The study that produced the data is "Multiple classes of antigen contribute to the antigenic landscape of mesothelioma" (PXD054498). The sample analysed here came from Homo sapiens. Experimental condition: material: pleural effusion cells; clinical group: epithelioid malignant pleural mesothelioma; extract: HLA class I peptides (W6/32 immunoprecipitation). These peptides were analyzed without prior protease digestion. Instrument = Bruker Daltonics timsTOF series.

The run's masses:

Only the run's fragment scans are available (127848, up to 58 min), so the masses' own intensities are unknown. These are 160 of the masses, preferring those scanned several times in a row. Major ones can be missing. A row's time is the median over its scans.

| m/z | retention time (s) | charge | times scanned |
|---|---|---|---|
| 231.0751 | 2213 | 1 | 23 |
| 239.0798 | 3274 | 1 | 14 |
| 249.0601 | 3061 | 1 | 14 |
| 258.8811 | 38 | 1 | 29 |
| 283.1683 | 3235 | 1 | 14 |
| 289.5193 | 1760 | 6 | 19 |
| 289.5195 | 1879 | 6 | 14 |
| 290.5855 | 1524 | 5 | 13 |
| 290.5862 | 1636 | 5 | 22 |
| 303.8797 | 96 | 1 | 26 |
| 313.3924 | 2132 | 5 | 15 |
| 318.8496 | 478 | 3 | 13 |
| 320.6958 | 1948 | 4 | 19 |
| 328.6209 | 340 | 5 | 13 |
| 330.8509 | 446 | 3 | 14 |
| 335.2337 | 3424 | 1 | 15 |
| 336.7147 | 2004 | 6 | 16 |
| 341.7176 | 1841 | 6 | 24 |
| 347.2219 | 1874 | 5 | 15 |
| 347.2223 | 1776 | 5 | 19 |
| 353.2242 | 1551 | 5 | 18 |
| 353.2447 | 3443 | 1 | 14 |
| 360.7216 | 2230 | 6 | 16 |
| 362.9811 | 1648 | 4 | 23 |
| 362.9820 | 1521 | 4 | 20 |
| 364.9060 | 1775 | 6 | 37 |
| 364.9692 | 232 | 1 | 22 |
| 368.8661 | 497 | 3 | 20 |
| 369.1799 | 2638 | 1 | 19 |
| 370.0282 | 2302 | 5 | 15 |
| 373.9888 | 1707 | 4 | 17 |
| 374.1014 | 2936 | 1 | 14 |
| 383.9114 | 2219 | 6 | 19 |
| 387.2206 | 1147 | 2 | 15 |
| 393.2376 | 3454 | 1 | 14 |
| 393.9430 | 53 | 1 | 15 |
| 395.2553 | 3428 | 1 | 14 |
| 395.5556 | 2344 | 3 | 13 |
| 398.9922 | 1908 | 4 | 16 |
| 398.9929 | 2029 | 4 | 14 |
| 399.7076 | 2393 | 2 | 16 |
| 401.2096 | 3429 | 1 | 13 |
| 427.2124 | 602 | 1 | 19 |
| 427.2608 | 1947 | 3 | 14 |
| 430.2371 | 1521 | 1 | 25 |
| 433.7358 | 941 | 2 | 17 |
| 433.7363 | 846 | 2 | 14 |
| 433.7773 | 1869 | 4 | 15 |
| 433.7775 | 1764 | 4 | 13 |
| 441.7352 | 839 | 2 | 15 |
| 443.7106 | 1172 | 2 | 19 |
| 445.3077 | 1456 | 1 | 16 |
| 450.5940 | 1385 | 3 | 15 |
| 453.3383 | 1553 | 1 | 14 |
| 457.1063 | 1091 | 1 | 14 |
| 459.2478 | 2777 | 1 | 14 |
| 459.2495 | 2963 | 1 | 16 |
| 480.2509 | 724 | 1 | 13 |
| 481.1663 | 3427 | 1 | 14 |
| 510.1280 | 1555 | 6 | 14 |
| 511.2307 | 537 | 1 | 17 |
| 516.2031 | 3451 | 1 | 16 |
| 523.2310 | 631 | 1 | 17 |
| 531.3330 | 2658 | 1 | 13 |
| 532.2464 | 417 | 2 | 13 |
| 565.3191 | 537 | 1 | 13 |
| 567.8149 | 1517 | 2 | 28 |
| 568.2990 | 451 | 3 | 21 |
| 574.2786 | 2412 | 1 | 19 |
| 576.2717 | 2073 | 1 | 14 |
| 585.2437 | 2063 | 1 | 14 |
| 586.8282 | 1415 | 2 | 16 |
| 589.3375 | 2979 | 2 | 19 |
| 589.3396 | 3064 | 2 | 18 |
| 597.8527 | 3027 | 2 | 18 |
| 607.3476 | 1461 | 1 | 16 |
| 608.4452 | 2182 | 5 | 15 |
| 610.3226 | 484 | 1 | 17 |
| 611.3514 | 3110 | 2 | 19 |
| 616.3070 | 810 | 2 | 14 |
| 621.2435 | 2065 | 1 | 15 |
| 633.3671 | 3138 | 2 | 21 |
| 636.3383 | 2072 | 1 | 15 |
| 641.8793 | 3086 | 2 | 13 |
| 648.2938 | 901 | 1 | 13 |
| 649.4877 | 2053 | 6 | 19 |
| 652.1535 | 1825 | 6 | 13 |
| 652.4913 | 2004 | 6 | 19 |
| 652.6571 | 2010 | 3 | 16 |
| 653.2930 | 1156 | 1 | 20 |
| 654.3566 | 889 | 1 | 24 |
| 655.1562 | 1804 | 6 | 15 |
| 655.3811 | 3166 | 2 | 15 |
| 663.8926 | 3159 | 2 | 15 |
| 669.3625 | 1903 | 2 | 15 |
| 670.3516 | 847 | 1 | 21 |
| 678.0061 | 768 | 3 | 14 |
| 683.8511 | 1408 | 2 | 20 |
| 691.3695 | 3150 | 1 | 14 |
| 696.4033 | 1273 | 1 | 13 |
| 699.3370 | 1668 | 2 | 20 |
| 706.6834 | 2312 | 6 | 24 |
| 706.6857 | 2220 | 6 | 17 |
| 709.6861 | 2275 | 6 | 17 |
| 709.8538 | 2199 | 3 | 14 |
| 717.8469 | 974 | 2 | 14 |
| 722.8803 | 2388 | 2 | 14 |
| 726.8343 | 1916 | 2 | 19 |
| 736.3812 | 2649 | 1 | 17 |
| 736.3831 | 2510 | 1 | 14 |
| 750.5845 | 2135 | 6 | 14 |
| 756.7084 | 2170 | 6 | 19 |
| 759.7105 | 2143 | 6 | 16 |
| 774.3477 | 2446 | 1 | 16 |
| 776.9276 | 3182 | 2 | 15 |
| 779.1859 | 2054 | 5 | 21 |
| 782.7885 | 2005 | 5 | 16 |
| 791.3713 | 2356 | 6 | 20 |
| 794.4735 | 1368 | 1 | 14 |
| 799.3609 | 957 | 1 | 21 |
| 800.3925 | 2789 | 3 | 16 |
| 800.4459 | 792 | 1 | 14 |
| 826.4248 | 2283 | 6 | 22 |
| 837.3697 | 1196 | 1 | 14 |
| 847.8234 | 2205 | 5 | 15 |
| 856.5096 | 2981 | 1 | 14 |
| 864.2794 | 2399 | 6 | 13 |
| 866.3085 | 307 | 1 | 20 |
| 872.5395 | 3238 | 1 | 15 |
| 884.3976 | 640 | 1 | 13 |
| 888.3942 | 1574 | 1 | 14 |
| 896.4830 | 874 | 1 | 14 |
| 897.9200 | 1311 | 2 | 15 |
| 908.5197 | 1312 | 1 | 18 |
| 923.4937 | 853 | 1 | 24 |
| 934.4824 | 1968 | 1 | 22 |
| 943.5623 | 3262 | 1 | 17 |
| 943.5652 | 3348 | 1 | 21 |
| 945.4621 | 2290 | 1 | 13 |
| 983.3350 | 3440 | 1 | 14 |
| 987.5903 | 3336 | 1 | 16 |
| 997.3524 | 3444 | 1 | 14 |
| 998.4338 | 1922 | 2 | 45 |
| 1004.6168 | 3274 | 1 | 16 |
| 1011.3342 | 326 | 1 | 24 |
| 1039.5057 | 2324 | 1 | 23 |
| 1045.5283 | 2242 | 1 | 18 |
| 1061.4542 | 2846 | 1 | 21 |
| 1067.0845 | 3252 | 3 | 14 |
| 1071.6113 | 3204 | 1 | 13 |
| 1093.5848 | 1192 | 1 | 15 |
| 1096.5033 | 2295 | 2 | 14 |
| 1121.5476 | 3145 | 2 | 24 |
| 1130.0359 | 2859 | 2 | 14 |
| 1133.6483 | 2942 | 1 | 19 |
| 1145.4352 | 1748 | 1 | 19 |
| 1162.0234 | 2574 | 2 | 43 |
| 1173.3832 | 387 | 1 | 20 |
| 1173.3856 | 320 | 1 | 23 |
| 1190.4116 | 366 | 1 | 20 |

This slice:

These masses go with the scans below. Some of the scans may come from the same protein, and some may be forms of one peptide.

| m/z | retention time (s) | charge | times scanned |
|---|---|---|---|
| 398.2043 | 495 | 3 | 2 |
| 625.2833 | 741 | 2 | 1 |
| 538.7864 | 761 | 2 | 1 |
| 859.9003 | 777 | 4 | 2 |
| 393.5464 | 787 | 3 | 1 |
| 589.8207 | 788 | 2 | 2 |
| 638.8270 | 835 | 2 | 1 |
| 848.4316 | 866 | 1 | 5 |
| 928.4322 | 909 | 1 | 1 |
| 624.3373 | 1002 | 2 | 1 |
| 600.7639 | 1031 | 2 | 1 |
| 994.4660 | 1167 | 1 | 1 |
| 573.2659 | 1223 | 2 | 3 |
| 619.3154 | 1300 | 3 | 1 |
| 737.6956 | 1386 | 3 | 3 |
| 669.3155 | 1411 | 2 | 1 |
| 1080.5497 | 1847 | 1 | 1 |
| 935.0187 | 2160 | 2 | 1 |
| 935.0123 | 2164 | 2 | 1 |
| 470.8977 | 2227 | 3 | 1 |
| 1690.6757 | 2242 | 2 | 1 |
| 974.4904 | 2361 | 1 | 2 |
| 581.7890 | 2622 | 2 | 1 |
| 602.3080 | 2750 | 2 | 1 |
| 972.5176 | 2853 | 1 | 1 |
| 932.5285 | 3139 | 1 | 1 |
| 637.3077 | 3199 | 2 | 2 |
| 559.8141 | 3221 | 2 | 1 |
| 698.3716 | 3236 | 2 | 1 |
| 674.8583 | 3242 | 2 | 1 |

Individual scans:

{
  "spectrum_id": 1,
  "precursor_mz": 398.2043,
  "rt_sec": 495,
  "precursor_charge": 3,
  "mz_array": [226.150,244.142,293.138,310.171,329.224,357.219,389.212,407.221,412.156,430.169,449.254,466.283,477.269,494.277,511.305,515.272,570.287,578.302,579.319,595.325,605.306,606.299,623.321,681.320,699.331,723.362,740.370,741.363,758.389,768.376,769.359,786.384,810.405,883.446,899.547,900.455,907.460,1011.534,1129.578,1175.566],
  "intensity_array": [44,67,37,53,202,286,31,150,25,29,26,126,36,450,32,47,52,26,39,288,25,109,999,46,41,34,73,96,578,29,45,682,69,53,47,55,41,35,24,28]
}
Shortlist: {"RSIHEYPKY": "99%"}
From: Leukocyte immunoglobulin-like receptor subfamily B member 2 (LILRB2, Q8N423) (or a close relative)
Assigned peaks: [(226.150, "internal PK"), (244.142, "b2"), (293.138, "y2-NH3"), (310.171, "y2"), (329.224, "a3"), (357.219, "b3"), (389.212, "y3-H2O"), (407.221, "y3"), (412.156, "internal HEY-H2O"), (430.169, "internal HEY"), (466.283, "a4"), (494.277, "b4"), (570.287, "y4"), (595.325, "a5"), (605.306, "b5-H2O"), (606.299, "b5-NH3"), (623.321, "b5"), (681.320, "y5-H2O"), (699.331, "y5"), (758.389, "a6"), (768.376, "b6-H2O"), (769.359, "b6-NH3"), (786.384, "b6"), (883.446, "b7"), (1011.534, "b8")]

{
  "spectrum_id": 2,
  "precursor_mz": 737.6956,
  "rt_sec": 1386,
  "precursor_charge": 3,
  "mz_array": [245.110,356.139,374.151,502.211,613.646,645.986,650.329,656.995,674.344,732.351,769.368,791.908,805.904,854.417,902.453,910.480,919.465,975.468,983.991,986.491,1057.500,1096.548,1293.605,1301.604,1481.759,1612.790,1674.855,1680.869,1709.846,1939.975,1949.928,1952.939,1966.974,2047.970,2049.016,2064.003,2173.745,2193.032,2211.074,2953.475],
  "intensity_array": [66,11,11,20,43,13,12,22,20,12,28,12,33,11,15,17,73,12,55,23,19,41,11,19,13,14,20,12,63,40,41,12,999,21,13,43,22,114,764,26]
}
Shortlist: {"YPGKIDVHWTRAGEVQEPE": "99%"}
From: Zinc-alpha-2-glycoprotein (AZGP1, P25311)
Assigned peaks: [(245.110, "y2"), (356.139, "y3-H2O"), (374.151, "y3"), (502.211, "y4"), (674.344, "b6"), (769.368, "y13(2+)"), (805.904, "b14(2+)"), (910.480, "b8"), (919.465, "b16(2+)"), (975.468, "b17-NH3(2+)"), (983.991, "b17(2+)"), (1096.548, "b9"), (1301.604, "y11"), (1481.759, "b13"), (1709.846, "b15"), (1949.928, "b17-NH3"), (1966.974, "b17"), (2047.970, "y18"), (2064.003, "b18"), (2211.074, "precursor")]

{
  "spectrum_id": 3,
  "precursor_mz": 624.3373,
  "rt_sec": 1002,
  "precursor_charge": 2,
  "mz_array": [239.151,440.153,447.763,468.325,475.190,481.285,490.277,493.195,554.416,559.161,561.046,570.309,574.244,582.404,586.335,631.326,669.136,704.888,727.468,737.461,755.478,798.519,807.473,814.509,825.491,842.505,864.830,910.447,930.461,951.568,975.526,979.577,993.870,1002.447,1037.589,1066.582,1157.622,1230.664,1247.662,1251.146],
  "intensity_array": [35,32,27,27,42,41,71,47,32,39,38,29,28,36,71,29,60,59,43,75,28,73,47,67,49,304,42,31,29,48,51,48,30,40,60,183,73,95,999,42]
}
Shortlist: {"RVIVLSSSHSY": "99%"}
From: Proteasome assembly chaperone 2 (PSMG2, Q969U7)
Assigned peaks: [(239.151, "b2-NH3"), (468.325, "b4"), (475.190, "y4-H2O"), (481.285, "b9-H2O(2+)"), (490.277, "b9(2+)"), (493.195, "y4"), (727.468, "a7"), (737.461, "b7-H2O"), (755.478, "b7"), (814.509, "a8"), (825.491, "b8-NH3"), (842.505, "b8"), (951.568, "a9"), (979.577, "b9"), (1066.582, "b10"), (1247.662, "precursor")]

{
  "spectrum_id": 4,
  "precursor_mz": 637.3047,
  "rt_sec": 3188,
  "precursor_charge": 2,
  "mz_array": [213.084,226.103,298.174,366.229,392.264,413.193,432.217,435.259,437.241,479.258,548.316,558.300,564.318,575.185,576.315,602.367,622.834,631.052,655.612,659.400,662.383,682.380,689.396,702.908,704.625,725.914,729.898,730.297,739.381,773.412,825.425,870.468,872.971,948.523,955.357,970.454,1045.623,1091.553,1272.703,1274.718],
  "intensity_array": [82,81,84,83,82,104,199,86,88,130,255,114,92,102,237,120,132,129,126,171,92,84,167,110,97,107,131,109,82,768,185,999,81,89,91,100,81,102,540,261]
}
Shortlist: {"(-17.03)-QEYPDLIHIY": "90%"}
From: Nuclear body protein SP140-like protein (SP140L, Q9H930) (or a close relative)
Assigned peaks: [(213.084, "a2"), (432.217, "y3"), (479.258, "internal DLIH"), (576.315, "internal PDLIH"), (689.396, "internal PDLIHI"), (773.412, "y6"), (870.468, "y7")]

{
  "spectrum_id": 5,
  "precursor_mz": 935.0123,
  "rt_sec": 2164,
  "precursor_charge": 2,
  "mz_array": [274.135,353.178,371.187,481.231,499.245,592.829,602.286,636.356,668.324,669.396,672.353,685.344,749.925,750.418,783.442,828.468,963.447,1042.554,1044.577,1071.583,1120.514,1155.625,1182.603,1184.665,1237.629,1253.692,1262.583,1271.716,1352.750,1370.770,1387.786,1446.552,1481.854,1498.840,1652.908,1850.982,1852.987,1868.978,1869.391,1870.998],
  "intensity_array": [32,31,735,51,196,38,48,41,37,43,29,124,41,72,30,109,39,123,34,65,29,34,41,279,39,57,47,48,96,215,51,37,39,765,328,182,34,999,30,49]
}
Shortlist: {"ITGQIRGTPFISVQPGPT": "99%"}
From: Leukocyte immunoglobulin-like receptor subfamily B member 2 (LILRB2, Q8N423)
Assigned peaks: [(274.135, "y3"), (353.178, "y4-H2O"), (371.187, "y4"), (481.231, "y5-H2O"), (499.245, "y5"), (592.829, "b11(2+)"), (636.356, "b12(2+)"), (668.324, "y7-NH3"), (669.396, "b6"), (685.344, "y7"), (749.925, "b14(2+)"), (750.418, "b14(2+) iso1"), (1042.554, "y10"), (1071.583, "b10"), (1182.603, "y12-H2O"), (1184.665, "b11"), (1253.692, "b12-H2O"), (1271.716, "b12"), (1352.750, "b13-H2O"), (1370.770, "b13"), (1498.840, "b14"), (1652.908, "b16")]

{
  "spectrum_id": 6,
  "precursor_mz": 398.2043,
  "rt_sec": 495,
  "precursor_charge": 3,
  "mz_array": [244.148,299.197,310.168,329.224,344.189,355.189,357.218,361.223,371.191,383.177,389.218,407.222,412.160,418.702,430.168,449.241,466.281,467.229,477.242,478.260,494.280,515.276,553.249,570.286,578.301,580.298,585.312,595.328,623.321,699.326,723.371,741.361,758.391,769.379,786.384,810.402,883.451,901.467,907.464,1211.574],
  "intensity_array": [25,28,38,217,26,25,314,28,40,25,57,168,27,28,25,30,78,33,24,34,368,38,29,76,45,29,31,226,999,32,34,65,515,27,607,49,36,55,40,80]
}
Same precursor as scan 1 and at about the same time. Shared peaks include that scan's b4, b5, b6, b7, y2, y3, y4 and y5.
Shortlist: {"RSIHEYPKY": "99%"}
From: Leukocyte immunoglobulin-like receptor subfamily B member 2 (LILRB2, Q8N423) (or a close relative)
Assigned peaks: [(244.148, "b2"), (310.168, "y2"), (329.224, "a3"), (357.218, "b3"), (389.218, "y3-H2O"), (407.222, "y3"), (412.160, "internal HEY-H2O"), (418.702, "y6(2+)"), (430.168, "internal HEY"), (466.281, "a4"), (477.242, "b4-NH3"), (494.280, "b4"), (553.249, "y4-NH3"), (570.286, "y4"), (595.328, "a5"), (623.321, "b5"), (699.326, "y5"), (758.391, "a6"), (769.379, "b6-NH3"), (786.384, "b6"), (883.451, "b7")]

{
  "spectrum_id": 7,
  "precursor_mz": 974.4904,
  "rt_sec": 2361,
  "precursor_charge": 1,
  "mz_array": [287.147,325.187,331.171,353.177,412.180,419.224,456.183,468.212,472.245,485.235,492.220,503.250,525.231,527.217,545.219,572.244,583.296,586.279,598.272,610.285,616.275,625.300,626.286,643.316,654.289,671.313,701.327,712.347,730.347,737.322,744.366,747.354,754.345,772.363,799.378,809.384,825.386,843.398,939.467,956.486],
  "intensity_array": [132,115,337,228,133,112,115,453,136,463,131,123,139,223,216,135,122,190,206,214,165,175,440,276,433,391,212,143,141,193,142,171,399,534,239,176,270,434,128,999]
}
Shortlist: {"QVAADWTAL": "99%"}
From: Myeloid differentiation primary response protein MyD88 (MYD88, Q99836)
Assigned peaks: [(353.177, "b4-NH3"), (468.212, "b5-NH3"), (485.235, "b5"), (643.316, "a6"), (654.289, "b6-NH3"), (671.313, "b6"), (744.366, "a7"), (754.345, "b7-H2O"), (772.363, "b7"), (825.386, "b8-H2O"), (843.398, "b8"), (956.486, "precursor-H2O")]

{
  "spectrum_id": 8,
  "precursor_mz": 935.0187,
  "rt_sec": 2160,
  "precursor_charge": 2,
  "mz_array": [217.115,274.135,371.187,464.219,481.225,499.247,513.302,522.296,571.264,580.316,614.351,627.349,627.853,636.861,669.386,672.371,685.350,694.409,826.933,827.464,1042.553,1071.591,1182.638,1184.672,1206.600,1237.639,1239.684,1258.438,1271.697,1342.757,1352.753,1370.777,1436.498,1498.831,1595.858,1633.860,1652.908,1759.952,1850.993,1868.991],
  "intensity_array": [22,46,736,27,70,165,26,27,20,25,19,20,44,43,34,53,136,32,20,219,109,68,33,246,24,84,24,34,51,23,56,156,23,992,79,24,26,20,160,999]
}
The same precursor as scan 5 and at about the same time. The peaks in common include scan 5's b13, b14, b16, y3, y4, y5, y7 and y10.
Shortlist: {"ITGQIRGTPFISVQPGPT": "90%"}
From: Leukocyte immunoglobulin-like receptor subfamily B member 2 (LILRB2, Q8N423)
Assigned peaks: [(217.115, "y2"), (274.135, "y3"), (371.187, "y4"), (481.225, "y5-H2O"), (499.247, "y5"), (513.302, "b5"), (580.316, "y6-H2O"), (627.349, "b12-H2O(2+)"), (627.853, "b12-NH3(2+)"), (669.386, "b6"), (672.371, "internal PFISVQ"), (685.350, "y7"), (826.933, "b16(2+)"), (827.464, "b8"), (1042.553, "y10"), (1071.591, "b10"), (1182.638, "y12-H2O"), (1184.672, "b11"), (1271.697, "b12"), (1342.757, "a13"), (1352.753, "b13-H2O"), (1370.777, "b13"), (1498.831, "b14"), (1595.858, "b15"), (1652.908, "b16"), (1868.991, "precursor")]

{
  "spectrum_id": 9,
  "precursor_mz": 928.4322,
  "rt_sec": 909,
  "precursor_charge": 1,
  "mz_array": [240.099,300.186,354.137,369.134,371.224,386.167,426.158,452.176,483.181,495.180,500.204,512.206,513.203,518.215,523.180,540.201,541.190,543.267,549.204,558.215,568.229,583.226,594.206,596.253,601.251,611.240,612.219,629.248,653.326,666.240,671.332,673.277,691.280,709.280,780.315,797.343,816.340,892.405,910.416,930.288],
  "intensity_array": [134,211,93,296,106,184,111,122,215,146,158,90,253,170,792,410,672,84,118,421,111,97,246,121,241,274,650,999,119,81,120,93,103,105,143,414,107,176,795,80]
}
Shortlist: {"QEQGDAPAI": "99%"}
From: HLA class II histocompatibility antigen, DM alpha chain (HLA-DMA, P28067)
Assigned peaks: [(300.186, "y3"), (371.224, "y4"), (386.167, "b3"), (426.158, "b4-NH3"), (540.201, "b5-H2O"), (541.190, "b5-NH3"), (543.267, "y6"), (558.215, "b5"), (601.251, "a6"), (611.240, "b6-H2O"), (612.219, "b6-NH3"), (629.248, "b6"), (653.326, "y7-H2O"), (671.332, "y7"), (709.280, "b7-NH3"), (780.315, "b8-NH3"), (797.343, "b8"), (910.416, "precursor-H2O")]

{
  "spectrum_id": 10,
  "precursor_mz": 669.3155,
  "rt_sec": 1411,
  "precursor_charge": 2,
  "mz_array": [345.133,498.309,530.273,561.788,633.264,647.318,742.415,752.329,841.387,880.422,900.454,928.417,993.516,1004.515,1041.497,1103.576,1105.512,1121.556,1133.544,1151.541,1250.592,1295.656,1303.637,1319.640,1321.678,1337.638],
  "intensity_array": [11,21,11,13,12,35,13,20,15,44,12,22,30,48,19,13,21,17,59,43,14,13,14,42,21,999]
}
Shortlist: {"SEQLKRFDEW": "90%"}
From: mRNA export factor GLE1 (GLE1, Q53GS7)
Assigned peaks: [(345.133, "b3"), (742.415, "b6"), (752.329, "y5"), (880.422, "y6"), (993.516, "y7"), (1004.515, "b8"), (1103.576, "y8-H2O"), (1121.556, "y8"), (1133.544, "b9"), (1250.592, "y9"), (1337.638, "precursor")]

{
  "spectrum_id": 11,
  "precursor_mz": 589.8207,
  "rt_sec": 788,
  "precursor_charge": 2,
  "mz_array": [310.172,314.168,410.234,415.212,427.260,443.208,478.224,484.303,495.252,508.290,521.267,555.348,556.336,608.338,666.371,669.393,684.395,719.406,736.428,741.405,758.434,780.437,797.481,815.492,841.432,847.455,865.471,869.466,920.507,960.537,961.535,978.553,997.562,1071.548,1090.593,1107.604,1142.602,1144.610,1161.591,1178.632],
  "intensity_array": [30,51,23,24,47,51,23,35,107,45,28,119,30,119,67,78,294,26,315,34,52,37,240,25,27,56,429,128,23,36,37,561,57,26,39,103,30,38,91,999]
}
Shortlist: {"AEIEKLGQKY": "99%"}
From: rRNA-processing protein FCF1 homolog (FCF1, Q9Y324)
Assigned peaks: [(310.172, "y2"), (314.168, "b3"), (415.212, "a4"), (427.260, "internal KLGQ"), (443.208, "b4"), (478.224, "y4-NH3"), (484.303, "internal IEKL"), (495.252, "y4"), (608.338, "y5"), (666.371, "b6-H2O"), (684.395, "b6"), (719.406, "y6-NH3"), (736.428, "y6"), (741.405, "b7"), (847.455, "y7-H2O"), (865.471, "y7"), (869.466, "b8"), (960.537, "y8-H2O"), (961.535, "y8-NH3"), (978.553, "y8"), (997.562, "b9"), (1107.604, "y9"), (1178.632, "precursor")]

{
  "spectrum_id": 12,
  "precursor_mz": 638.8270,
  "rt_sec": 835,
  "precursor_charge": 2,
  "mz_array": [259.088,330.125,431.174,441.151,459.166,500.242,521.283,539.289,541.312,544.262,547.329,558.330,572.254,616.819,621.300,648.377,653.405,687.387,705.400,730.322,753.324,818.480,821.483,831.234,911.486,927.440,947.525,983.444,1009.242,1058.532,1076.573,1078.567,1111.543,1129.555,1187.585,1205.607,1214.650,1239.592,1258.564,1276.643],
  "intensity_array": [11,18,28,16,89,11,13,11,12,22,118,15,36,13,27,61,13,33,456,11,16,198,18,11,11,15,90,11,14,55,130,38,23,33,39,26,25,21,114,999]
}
Shortlist: {"AEEEIGTPRKF": "99%"}
From: Retinoblastoma-like protein 1 (RBL1, P28749)
Assigned peaks: [(259.088, "internal EE"), (330.125, "b3"), (431.174, "a4"), (441.151, "b4-H2O"), (459.166, "b4"), (544.262, "a5"), (547.329, "y4"), (572.254, "b5"), (648.377, "y5"), (687.387, "y6-H2O"), (705.400, "y6"), (730.322, "b7"), (818.480, "y7"), (947.525, "y8"), (983.444, "b9"), (1058.532, "y9-H2O"), (1076.573, "y9"), (1111.543, "b10"), (1187.585, "y10-H2O"), (1205.607, "y10"), (1276.643, "precursor")]

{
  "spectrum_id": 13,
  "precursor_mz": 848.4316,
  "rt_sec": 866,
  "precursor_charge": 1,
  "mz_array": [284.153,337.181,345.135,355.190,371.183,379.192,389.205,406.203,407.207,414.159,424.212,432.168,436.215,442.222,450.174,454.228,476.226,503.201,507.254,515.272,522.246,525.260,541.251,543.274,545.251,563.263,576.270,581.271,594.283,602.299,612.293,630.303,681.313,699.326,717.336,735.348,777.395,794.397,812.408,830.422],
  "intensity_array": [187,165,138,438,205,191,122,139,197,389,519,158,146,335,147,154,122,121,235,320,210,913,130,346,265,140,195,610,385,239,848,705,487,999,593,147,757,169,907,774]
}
Shortlist: {"APVSSTSSL": "99%"}
From: Myeloid differentiation primary response protein MyD88 (MYD88, Q99836)
Assigned peaks: [(284.153, "internal PVS"), (337.181, "b4-H2O"), (355.190, "b4"), (371.183, "internal PVSS"), (389.205, "y4-H2O"), (407.207, "y4"), (424.212, "b5-H2O"), (442.222, "b5"), (476.226, "y5-H2O"), (515.272, "a6"), (525.260, "b6-H2O"), (543.274, "b6"), (563.263, "y6-H2O"), (581.271, "y6"), (602.299, "a7"), (612.293, "b7-H2O"), (630.303, "b7"), (699.326, "b8-H2O"), (717.336, "b8"), (777.395, "y8"), (830.422, "precursor-H2O")]

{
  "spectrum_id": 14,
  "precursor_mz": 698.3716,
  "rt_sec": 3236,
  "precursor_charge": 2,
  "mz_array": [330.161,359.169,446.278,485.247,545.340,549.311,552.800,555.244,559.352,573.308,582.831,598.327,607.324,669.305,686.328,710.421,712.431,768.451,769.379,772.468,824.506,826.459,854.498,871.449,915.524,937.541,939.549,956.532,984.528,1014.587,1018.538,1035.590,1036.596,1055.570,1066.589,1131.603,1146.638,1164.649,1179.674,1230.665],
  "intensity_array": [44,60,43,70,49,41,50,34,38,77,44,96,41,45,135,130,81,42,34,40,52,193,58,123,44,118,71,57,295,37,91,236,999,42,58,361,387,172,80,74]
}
Shortlist: {"SELENIKGIFVF": "99%"}
From: Sphingosine-1-phosphate lyase 1 (SGPL1, O95470)
Assigned peaks: [(330.161, "b3"), (446.278, "internal KGIF"), (555.244, "b5-H2O"), (607.324, "b11-NH3(2+)"), (669.305, "b6-NH3"), (686.328, "b6"), (710.421, "y6"), (871.449, "b8"), (937.541, "y8"), (956.532, "a9"), (984.528, "b9"), (1066.589, "y9"), (1131.603, "b10"), (1179.674, "y10"), (1230.665, "b11")]
Likely also present: MVQPINLIFRY, charge 2, m/z 697.38; its peaks: b3 359.169, y3 485.247, y4 598.327, y8 1035.590

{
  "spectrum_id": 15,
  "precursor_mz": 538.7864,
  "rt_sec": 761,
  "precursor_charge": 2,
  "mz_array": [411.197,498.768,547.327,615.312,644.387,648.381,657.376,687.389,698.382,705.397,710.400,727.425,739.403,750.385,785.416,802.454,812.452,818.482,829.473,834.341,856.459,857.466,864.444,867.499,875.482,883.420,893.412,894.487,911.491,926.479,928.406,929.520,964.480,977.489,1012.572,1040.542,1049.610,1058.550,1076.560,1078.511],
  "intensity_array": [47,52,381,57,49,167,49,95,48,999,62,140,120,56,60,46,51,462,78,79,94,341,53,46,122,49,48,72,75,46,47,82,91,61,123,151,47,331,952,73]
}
Compared with scan 12, the neutral mass is about 200.08 Da lighter. Recurring here: scan 12's y4, y5, y6 and y7.
Shortlist: {"EEIGTPRKF": "99%"}
From: Retinoblastoma-like protein 1 (RBL1, P28749)
Assigned peaks: [(547.327, "y4"), (648.381, "y5"), (687.389, "y6-H2O"), (705.397, "y6"), (818.482, "y7"), (911.491, "b8"), (929.520, "y8-H2O"), (1076.560, "precursor")]

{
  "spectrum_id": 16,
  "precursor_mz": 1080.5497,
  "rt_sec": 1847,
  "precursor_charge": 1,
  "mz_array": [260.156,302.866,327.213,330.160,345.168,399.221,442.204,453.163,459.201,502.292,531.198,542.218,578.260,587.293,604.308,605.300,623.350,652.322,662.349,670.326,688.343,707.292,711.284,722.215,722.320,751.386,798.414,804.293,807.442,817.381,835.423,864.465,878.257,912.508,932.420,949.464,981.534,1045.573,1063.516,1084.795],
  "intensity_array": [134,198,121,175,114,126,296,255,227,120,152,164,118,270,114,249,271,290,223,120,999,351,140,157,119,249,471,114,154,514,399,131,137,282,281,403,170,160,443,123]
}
Shortlist: {"SELEKTFNL": "99%"}
From: Nuclear body protein SP140-like protein (SP140L, Q9H930) (or a close relative)
Assigned peaks: [(330.160, "b3"), (459.201, "b4"), (587.293, "b5"), (670.326, "b6-H2O"), (688.343, "b6"), (751.386, "y6"), (864.465, "y7"), (932.420, "b8-NH3"), (1063.516, "precursor-NH3")]

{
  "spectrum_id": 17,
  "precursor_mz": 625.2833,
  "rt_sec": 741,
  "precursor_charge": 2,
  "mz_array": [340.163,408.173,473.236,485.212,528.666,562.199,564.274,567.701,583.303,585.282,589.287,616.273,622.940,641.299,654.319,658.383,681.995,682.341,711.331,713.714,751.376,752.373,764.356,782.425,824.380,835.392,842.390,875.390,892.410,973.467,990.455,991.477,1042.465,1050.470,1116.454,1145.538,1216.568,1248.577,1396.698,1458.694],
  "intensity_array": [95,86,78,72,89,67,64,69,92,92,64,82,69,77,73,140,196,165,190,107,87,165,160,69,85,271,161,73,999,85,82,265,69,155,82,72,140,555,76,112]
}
Shortlist: {"EEVGAERAPEY": "99%"}
From: Breast cancer metastasis-suppressor 1 (BRMS1, Q9HCU9)
Assigned peaks: [(408.173, "y3"), (616.273, "precursor-H2O(2+)"), (764.356, "y6"), (824.380, "b8-H2O"), (835.392, "y7"), (842.390, "b8"), (875.390, "y8-NH3"), (892.410, "y8"), (973.467, "y9-H2O"), (991.477, "y9"), (1050.470, "b10-H2O")]

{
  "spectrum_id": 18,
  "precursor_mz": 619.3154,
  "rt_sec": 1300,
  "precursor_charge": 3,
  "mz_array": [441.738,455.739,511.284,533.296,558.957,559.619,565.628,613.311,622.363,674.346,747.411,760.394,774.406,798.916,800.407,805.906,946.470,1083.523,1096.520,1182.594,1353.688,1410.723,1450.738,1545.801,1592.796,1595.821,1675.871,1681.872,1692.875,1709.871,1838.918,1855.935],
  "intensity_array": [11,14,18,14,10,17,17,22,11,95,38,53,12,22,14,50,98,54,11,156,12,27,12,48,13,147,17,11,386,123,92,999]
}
Against scan 2, the neutral mass is about 355.14 Da lighter. The peaks in common include scan 2's b6, b14(2+) and b15. Moved by the same mass: scan 2's y11 to 946.470 (y8 here).
Shortlist: {"YPGKIDVHWTRAGEVQ": "99%"}
From: Zinc-alpha-2-glycoprotein (AZGP1, P25311)
Assigned peaks: [(455.739, "b8(2+)"), (511.284, "internal PGKID"), (613.311, "precursor-H2O(3+)"), (674.346, "b6"), (760.394, "y7"), (805.906, "b14(2+)"), (946.470, "y8"), (1083.523, "y9"), (1182.594, "y10"), (1353.688, "b11"), (1410.723, "y12"), (1592.796, "b14-H2O"), (1595.821, "y14"), (1675.871, "y15-NH3"), (1681.872, "a15"), (1692.875, "y15"), (1709.871, "b15"), (1855.935, "precursor")]

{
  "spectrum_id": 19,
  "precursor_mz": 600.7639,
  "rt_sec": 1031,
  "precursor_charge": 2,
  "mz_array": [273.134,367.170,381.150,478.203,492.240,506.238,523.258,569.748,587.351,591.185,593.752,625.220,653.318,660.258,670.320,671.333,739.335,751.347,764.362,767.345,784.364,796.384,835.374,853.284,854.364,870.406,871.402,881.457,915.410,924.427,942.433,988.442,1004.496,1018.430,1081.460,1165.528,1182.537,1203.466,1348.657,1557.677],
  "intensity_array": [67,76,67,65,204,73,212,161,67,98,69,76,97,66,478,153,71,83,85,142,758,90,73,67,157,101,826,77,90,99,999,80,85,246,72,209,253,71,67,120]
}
Shortlist: {"EEASNFRSNF": "99%"}
From: Proteasome subunit alpha type-3 (PSMA3, P25788)
Assigned peaks: [(506.238, "y4-NH3"), (523.258, "y4"), (660.258, "b6-H2O"), (670.320, "y5"), (671.333, "y5 iso1"), (767.345, "y6-NH3"), (784.364, "y6"), (854.364, "y7-NH3"), (871.402, "y7"), (924.427, "y8-H2O"), (942.433, "y8"), (1018.430, "b9-NH3")]

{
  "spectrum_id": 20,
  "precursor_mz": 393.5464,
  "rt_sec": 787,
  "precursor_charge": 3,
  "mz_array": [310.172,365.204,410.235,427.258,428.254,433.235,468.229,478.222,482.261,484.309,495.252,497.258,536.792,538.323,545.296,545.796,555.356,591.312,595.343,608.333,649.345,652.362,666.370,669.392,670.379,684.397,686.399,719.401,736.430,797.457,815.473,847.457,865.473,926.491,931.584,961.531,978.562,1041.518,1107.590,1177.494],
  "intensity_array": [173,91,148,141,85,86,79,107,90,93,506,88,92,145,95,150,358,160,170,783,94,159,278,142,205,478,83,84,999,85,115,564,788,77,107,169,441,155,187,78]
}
Same neutral mass as scan 11, in a different charge state and at about the same time. Recurring here: scan 11's b6, y2, y4, y5, y6, y7, y8 and y9.
Shortlist: {"AEIEKLGQKY": "99%"}
From: rRNA-processing protein FCF1 homolog (FCF1, Q9Y324)
Assigned peaks: [(310.172, "y2"), (427.258, "internal KLGQ"), (428.254, "internal KLGQ iso1"), (433.235, "y7(2+)"), (478.222, "y4-NH3"), (484.309, "internal IEKL"), (495.252, "y4"), (545.296, "y9-H2O(2+)"), (545.796, "y9-NH3(2+)"), (591.312, "y5-NH3"), (608.333, "y5"), (666.370, "b6-H2O"), (684.397, "b6"), (719.401, "y6-NH3"), (736.430, "y6"), (847.457, "y7-H2O"), (865.473, "y7"), (961.531, "y8-NH3"), (978.562, "y8"), (1107.590, "y9")]

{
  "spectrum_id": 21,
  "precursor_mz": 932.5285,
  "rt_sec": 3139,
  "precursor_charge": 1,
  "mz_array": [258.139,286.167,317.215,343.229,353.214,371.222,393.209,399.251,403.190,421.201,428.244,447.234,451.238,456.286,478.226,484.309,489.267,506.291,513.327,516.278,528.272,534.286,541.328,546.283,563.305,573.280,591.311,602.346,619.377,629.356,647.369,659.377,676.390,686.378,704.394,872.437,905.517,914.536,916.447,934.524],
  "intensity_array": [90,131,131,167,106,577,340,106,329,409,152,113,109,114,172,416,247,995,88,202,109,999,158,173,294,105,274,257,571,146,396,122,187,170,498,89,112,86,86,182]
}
Shortlist: {"LYSGLIGPL": "90%"}
From: Ceruloplasmin (CP, P00450)
Assigned peaks: [(258.139, "internal SGL"), (286.167, "y3"), (371.222, "internal SGLI"), (393.209, "a4"), (399.251, "y4"), (403.190, "b4-H2O"), (421.201, "b4"), (506.291, "a5"), (516.278, "b5-H2O"), (534.286, "b5"), (619.377, "a6"), (629.356, "b6-H2O"), (647.369, "b6"), (676.390, "a7"), (686.378, "b7-H2O"), (704.394, "b7"), (914.536, "precursor-H2O")]

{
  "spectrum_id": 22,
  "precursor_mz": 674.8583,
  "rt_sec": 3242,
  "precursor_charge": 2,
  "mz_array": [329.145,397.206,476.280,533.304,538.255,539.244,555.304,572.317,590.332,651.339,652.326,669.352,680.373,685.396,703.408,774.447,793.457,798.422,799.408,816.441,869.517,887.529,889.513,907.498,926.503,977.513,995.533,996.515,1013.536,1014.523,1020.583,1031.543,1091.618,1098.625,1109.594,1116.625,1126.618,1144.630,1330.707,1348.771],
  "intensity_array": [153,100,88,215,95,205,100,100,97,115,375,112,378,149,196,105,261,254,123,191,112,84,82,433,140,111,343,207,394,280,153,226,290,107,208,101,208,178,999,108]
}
Shortlist: {"QEALNLFKSIW": "99%"}
From: Guanine nucleotide-binding protein G(s) subunit alpha isoforms short (GNAS, P63092)
Assigned peaks: [(329.145, "b3"), (476.280, "internal LFKS"), (533.304, "y4"), (538.255, "b5-H2O"), (539.244, "b5-NH3"), (651.339, "b6-H2O"), (652.326, "b6-NH3"), (669.352, "b6"), (680.373, "y5"), (793.457, "y6"), (907.498, "y7"), (926.503, "b8-H2O"), (1013.536, "b9-H2O"), (1014.523, "b9-NH3"), (1020.583, "y8"), (1031.543, "b9"), (1091.618, "y9"), (1116.625, "a10"), (1126.618, "b10-H2O"), (1144.630, "b10")]

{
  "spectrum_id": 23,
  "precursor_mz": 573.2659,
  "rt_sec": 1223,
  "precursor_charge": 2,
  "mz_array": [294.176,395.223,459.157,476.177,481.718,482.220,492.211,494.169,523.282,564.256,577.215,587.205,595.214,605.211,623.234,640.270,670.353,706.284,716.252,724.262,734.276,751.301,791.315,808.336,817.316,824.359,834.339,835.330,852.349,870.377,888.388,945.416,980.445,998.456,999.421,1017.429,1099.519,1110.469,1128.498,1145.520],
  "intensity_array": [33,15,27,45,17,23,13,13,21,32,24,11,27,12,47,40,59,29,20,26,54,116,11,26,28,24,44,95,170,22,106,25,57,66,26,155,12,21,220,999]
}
Shortlist: {"KECDFQTKF": "99%"}
From: Myeloid differentiation primary response protein MyD88 (MYD88, Q99836)
Assigned peaks: [(294.176, "y2"), (395.223, "y3"), (459.157, "b4-NH3"), (476.177, "b4"), (481.718, "b8-H2O(2+)"), (482.220, "b8-NH3(2+)"), (492.211, "internal DFQT"), (494.169, "internal CDFQ"), (523.282, "y4"), (564.256, "precursor-H2O(2+)"), (623.234, "b5"), (670.353, "y5"), (734.276, "b6-NH3"), (751.301, "b6"), (824.359, "a7"), (834.339, "b7-H2O"), (835.330, "b7-NH3"), (852.349, "b7"), (870.377, "y7-H2O"), (888.388, "y7"), (980.445, "b8"), (999.421, "y8-H2O"), (1017.429, "y8"), (1145.520, "precursor")]

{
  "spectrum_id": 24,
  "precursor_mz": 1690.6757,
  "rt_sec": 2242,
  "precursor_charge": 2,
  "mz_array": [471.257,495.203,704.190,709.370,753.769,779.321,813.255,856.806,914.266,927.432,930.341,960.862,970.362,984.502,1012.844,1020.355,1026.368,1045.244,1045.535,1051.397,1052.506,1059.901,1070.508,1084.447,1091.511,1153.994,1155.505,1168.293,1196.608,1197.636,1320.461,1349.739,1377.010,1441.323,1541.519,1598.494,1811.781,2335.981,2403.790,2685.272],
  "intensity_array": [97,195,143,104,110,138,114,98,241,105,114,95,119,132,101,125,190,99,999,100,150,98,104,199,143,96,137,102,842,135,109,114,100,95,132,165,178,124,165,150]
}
Shortlist: no confident match

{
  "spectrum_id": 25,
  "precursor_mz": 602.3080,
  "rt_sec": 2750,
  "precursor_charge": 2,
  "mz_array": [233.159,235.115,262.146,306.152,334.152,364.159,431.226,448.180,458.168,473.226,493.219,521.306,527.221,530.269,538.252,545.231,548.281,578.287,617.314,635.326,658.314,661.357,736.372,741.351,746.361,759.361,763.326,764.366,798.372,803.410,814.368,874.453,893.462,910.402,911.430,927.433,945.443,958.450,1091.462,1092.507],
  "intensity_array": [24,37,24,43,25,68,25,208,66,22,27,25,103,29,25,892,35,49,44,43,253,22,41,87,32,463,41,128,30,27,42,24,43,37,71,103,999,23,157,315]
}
Shortlist: no reliable match
Several fragments fit a peptide of similar m/z: IFWTLPHEY, charge 2, m/z 603.30; its peaks: y3 448.180, y4 545.231, b4 548.281, y5 658.314, y6 759.361, y7 945.443, y8 1092.507

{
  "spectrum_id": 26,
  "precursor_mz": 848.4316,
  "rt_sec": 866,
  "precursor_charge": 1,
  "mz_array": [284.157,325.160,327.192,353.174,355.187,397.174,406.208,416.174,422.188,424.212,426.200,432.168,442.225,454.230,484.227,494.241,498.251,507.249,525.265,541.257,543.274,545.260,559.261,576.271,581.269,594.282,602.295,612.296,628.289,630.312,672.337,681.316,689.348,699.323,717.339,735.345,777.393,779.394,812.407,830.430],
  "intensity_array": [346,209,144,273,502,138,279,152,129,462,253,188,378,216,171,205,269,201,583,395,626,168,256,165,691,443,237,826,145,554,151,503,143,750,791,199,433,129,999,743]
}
The same precursor as scan 13 and at about the same time. The peaks in common include scan 13's b4, b5, b6, b7, b8, y6 and y8.
Shortlist: {"APVSSTSSL": "85%", "SPGISTSSI": "15%"}
Different peptides fit this precursor.
From: Myeloid differentiation primary response protein MyD88 (MYD88, Q99836)
Assigned peaks under the best match: [(284.157, "internal PVS"), (355.187, "b4"), (424.212, "b5-H2O"), (442.225, "b5"), (494.241, "y5"), (525.265, "b6-H2O"), (543.274, "b6"), (559.261, "internal PVSSTS"), (581.269, "y6"), (612.296, "b7-H2O"), (630.312, "b7"), (689.348, "a8"), (699.323, "b8-H2O"), (717.339, "b8"), (777.393, "y8"), (830.430, "precursor-H2O")]

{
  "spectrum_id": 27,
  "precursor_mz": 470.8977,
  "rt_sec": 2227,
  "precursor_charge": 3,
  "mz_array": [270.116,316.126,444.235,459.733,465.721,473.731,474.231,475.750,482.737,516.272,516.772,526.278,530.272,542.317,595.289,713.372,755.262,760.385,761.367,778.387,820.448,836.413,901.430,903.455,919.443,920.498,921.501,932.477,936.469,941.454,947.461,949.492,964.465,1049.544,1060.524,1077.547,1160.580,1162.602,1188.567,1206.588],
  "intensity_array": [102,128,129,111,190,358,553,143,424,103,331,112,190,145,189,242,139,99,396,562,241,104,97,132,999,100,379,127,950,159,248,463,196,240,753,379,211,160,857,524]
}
Shortlist: {"QEHVRQWLEW": "99%"}
From: Friend leukemia integration 1 transcription factor (FLI1, Q01543)
Assigned peaks: [(316.126, "y2-H2O"), (473.731, "b7-H2O(2+)"), (482.737, "b7(2+)"), (530.272, "b8-H2O(2+)"), (595.289, "b9-NH3(2+)"), (778.387, "b6"), (936.469, "a7"), (964.465, "b7"), (1049.544, "a8"), (1060.524, "b8-NH3"), (1077.547, "b8"), (1206.588, "b9")]

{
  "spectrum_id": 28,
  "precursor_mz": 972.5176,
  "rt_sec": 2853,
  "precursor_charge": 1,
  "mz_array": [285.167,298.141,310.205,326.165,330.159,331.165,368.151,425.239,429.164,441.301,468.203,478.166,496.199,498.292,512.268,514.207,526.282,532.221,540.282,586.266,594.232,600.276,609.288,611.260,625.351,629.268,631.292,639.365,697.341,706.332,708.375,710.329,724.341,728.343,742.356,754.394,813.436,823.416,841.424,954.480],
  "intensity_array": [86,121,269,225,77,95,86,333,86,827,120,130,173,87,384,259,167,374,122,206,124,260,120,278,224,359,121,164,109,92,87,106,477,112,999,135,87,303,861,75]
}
Shortlist: {"SELSDPLVL": "99%"}
From: Leukocyte immunoglobulin-like receptor subfamily B member 2 (LILRB2, Q8N423)
Assigned peaks: [(310.205, "internal PLV"), (326.165, "internal DPL"), (330.159, "b3"), (425.239, "internal DPLV"), (441.301, "y4"), (514.207, "b5-H2O"), (532.221, "b5"), (611.260, "b6-H2O"), (625.351, "y6-H2O"), (629.268, "b6"), (724.341, "b7-H2O"), (742.356, "b7"), (813.436, "a8"), (823.416, "b8-H2O"), (841.424, "b8")]

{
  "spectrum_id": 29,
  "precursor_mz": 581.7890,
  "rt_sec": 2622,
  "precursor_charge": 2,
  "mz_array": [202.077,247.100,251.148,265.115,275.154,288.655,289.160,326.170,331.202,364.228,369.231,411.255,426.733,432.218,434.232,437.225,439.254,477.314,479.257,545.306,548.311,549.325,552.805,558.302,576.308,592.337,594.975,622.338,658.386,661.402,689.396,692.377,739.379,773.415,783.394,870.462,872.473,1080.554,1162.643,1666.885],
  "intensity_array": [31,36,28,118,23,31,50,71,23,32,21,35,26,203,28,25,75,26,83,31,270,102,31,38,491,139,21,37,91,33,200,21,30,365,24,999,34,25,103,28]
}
Compared with scan 4, this peptide measures about 111.03 Da lighter. Recurring here: that scan's y3, y6 and y7.
Shortlist: {"EYPDLIHIY": "99%"}
From: Nuclear body protein SP140-like protein (SP140L, Q9H930) (or a close relative)
Assigned peaks: [(251.148, "internal IH"), (265.115, "a2"), (326.170, "internal PDL"), (364.228, "internal LIH"), (426.733, "y7-H2O(2+)"), (432.218, "y3"), (439.254, "internal PDLI"), (477.314, "internal LIHI"), (479.257, "internal DLIH"), (545.306, "y4"), (576.308, "internal PDLIH"), (658.386, "y5"), (689.396, "internal PDLIHI"), (773.415, "y6"), (870.462, "y7")]

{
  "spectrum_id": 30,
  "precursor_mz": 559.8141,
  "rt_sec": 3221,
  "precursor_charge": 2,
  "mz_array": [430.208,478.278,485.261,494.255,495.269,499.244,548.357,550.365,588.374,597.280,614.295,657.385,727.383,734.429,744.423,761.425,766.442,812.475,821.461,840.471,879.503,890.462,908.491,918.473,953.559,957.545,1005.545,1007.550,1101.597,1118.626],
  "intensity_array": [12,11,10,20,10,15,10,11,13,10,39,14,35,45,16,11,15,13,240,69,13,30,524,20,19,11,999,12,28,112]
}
Shortlist: {"IPSSWRLLF": "99%"}
From: Proteasome assembly chaperone 2 (PSMG2, Q969U7)
Assigned peaks: [(548.357, "y4"), (614.295, "internal PSSWR"), (727.383, "b6"), (734.429, "y5"), (812.475, "a7"), (821.461, "y6"), (840.471, "b7"), (908.491, "y7"), (953.559, "b8"), (1005.545, "y8"), (1118.626, "precursor")]

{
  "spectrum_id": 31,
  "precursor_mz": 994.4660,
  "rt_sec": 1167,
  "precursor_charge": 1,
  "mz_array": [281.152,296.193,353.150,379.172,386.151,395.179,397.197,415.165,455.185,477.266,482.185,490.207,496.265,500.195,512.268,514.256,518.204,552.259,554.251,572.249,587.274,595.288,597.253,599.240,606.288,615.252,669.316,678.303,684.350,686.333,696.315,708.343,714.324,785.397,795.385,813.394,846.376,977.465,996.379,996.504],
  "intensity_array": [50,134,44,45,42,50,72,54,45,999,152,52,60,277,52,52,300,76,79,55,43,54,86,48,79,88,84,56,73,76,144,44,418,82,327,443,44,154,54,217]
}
Shortlist: {"AETSEPVVY": "99%"}
From: Putative ATP-dependent RNA helicase DHX57 (DHX57, Q6P158)
Assigned peaks: [(296.193, "internal PVV"), (477.266, "y4"), (490.207, "a5"), (500.195, "b5-H2O"), (518.204, "b5"), (597.253, "b6-H2O"), (615.252, "b6"), (686.333, "a7"), (696.315, "b7-H2O"), (714.324, "b7"), (785.397, "a8"), (795.385, "b8-H2O"), (813.394, "b8")]

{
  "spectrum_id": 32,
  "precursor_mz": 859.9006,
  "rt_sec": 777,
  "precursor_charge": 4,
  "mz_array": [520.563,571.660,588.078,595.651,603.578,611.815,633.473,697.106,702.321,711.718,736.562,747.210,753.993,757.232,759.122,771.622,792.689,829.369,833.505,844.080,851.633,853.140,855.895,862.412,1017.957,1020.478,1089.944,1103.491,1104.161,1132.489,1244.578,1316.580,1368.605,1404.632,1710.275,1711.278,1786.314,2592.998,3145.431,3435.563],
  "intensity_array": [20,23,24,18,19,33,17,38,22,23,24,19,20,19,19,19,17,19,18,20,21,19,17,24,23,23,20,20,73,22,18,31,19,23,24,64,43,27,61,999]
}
Shortlist: no confident match

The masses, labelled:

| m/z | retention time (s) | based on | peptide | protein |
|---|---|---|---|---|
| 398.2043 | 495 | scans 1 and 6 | RSIHEYPKY | LILRB2 (or a close relative) |
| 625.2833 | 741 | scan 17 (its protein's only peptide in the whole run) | EEVGAERAPEY | BRMS1 (rests on one peptide) |
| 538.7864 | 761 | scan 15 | EEIGTPRKF | RBL1 |
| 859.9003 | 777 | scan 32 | unknown | - |
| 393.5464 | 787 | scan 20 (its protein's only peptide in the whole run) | AEIEKLGQKY | FCF1 (rests on one peptide) |
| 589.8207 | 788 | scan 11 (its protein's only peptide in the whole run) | AEIEKLGQKY | FCF1 (rests on one peptide) |
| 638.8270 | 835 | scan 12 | AEEEIGTPRKF | RBL1 |
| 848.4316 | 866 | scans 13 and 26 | APVSSTSSL | MYD88 |
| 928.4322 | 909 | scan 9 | QEQGDAPAI | HLA-DMA |
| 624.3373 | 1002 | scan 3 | RVIVLSSSHSY | PSMG2 |
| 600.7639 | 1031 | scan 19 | EEASNFRSNF | PSMA3 |
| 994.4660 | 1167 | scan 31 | AETSEPVVY | DHX57 |
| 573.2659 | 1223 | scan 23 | KECDFQTKF | MYD88 |
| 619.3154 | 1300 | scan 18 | YPGKIDVHWTRAGEVQ | AZGP1 |
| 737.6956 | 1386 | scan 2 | YPGKIDVHWTRAGEVQEPE | AZGP1 |
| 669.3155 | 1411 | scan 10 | SEQLKRFDEW | GLE1 |
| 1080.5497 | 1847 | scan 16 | SELEKTFNL | SP140L (or a close relative) |
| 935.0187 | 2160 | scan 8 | ITGQIRGTPFISVQPGPT | LILRB2 |
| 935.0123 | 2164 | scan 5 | ITGQIRGTPFISVQPGPT | LILRB2 |
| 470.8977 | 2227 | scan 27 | QEHVRQWLEW | FLI1 |
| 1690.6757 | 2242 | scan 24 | unknown | - |
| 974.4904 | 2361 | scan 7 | QVAADWTAL | MYD88 |
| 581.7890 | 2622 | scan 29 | EYPDLIHIY | SP140L (or a close relative) |
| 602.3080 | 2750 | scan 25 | unknown | - |
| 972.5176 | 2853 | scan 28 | SELSDPLVL | LILRB2 |
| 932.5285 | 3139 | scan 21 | LYSGLIGPL | CP |
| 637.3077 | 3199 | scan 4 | (-17.03)-QEYPDLIHIY | SP140L (or a close relative) |
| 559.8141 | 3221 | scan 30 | IPSSWRLLF | PSMG2 |
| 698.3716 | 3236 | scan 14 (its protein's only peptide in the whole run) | SELENIKGIFVF | SGPL1 (rests on one peptide) |
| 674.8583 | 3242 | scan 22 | QEALNLFKSIW | GNAS |

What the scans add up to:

- Scans 1, 5, 6, 8 and 28: 3 peptides of Leukocyte immunoglobulin-like receptor subfamily B member 2 (LILRB2, Q8N423). These scans cover residues 107-115, 317-334 and 369-377 of its 597 residues. 1 of the peptides could also come from a close relative.
- Scans 2 and 18: 2 peptides of Zinc-alpha-2-glycoprotein (AZGP1, P25311). These scans cover residues 231-249 of its 298 residues.
- Scans 3 and 30: 2 peptides of Proteasome assembly chaperone 2 (PSMG2, Q969U7). These scans cover residues 117-127 and 247-255 of its 264 residues.
- Scans 4, 16 and 29: 3 peptides of Nuclear body protein SP140-like protein (SP140L, Q9H930). These scans cover residues 111-119 and 132-141 of its 580 residues. Each could also come from a close relative.
- Scans 7, 13, 23 and 26: 3 peptides of Myeloid differentiation primary response protein MyD88 (MYD88, Q99836). These scans cover residues 12-20, 42-50 and 231-239 of its 296 residues.
- Scans 12 and 15: 2 peptides of Retinoblastoma-like protein 1 (RBL1, P28749). These scans cover residues 326-336 of its 1068 residues.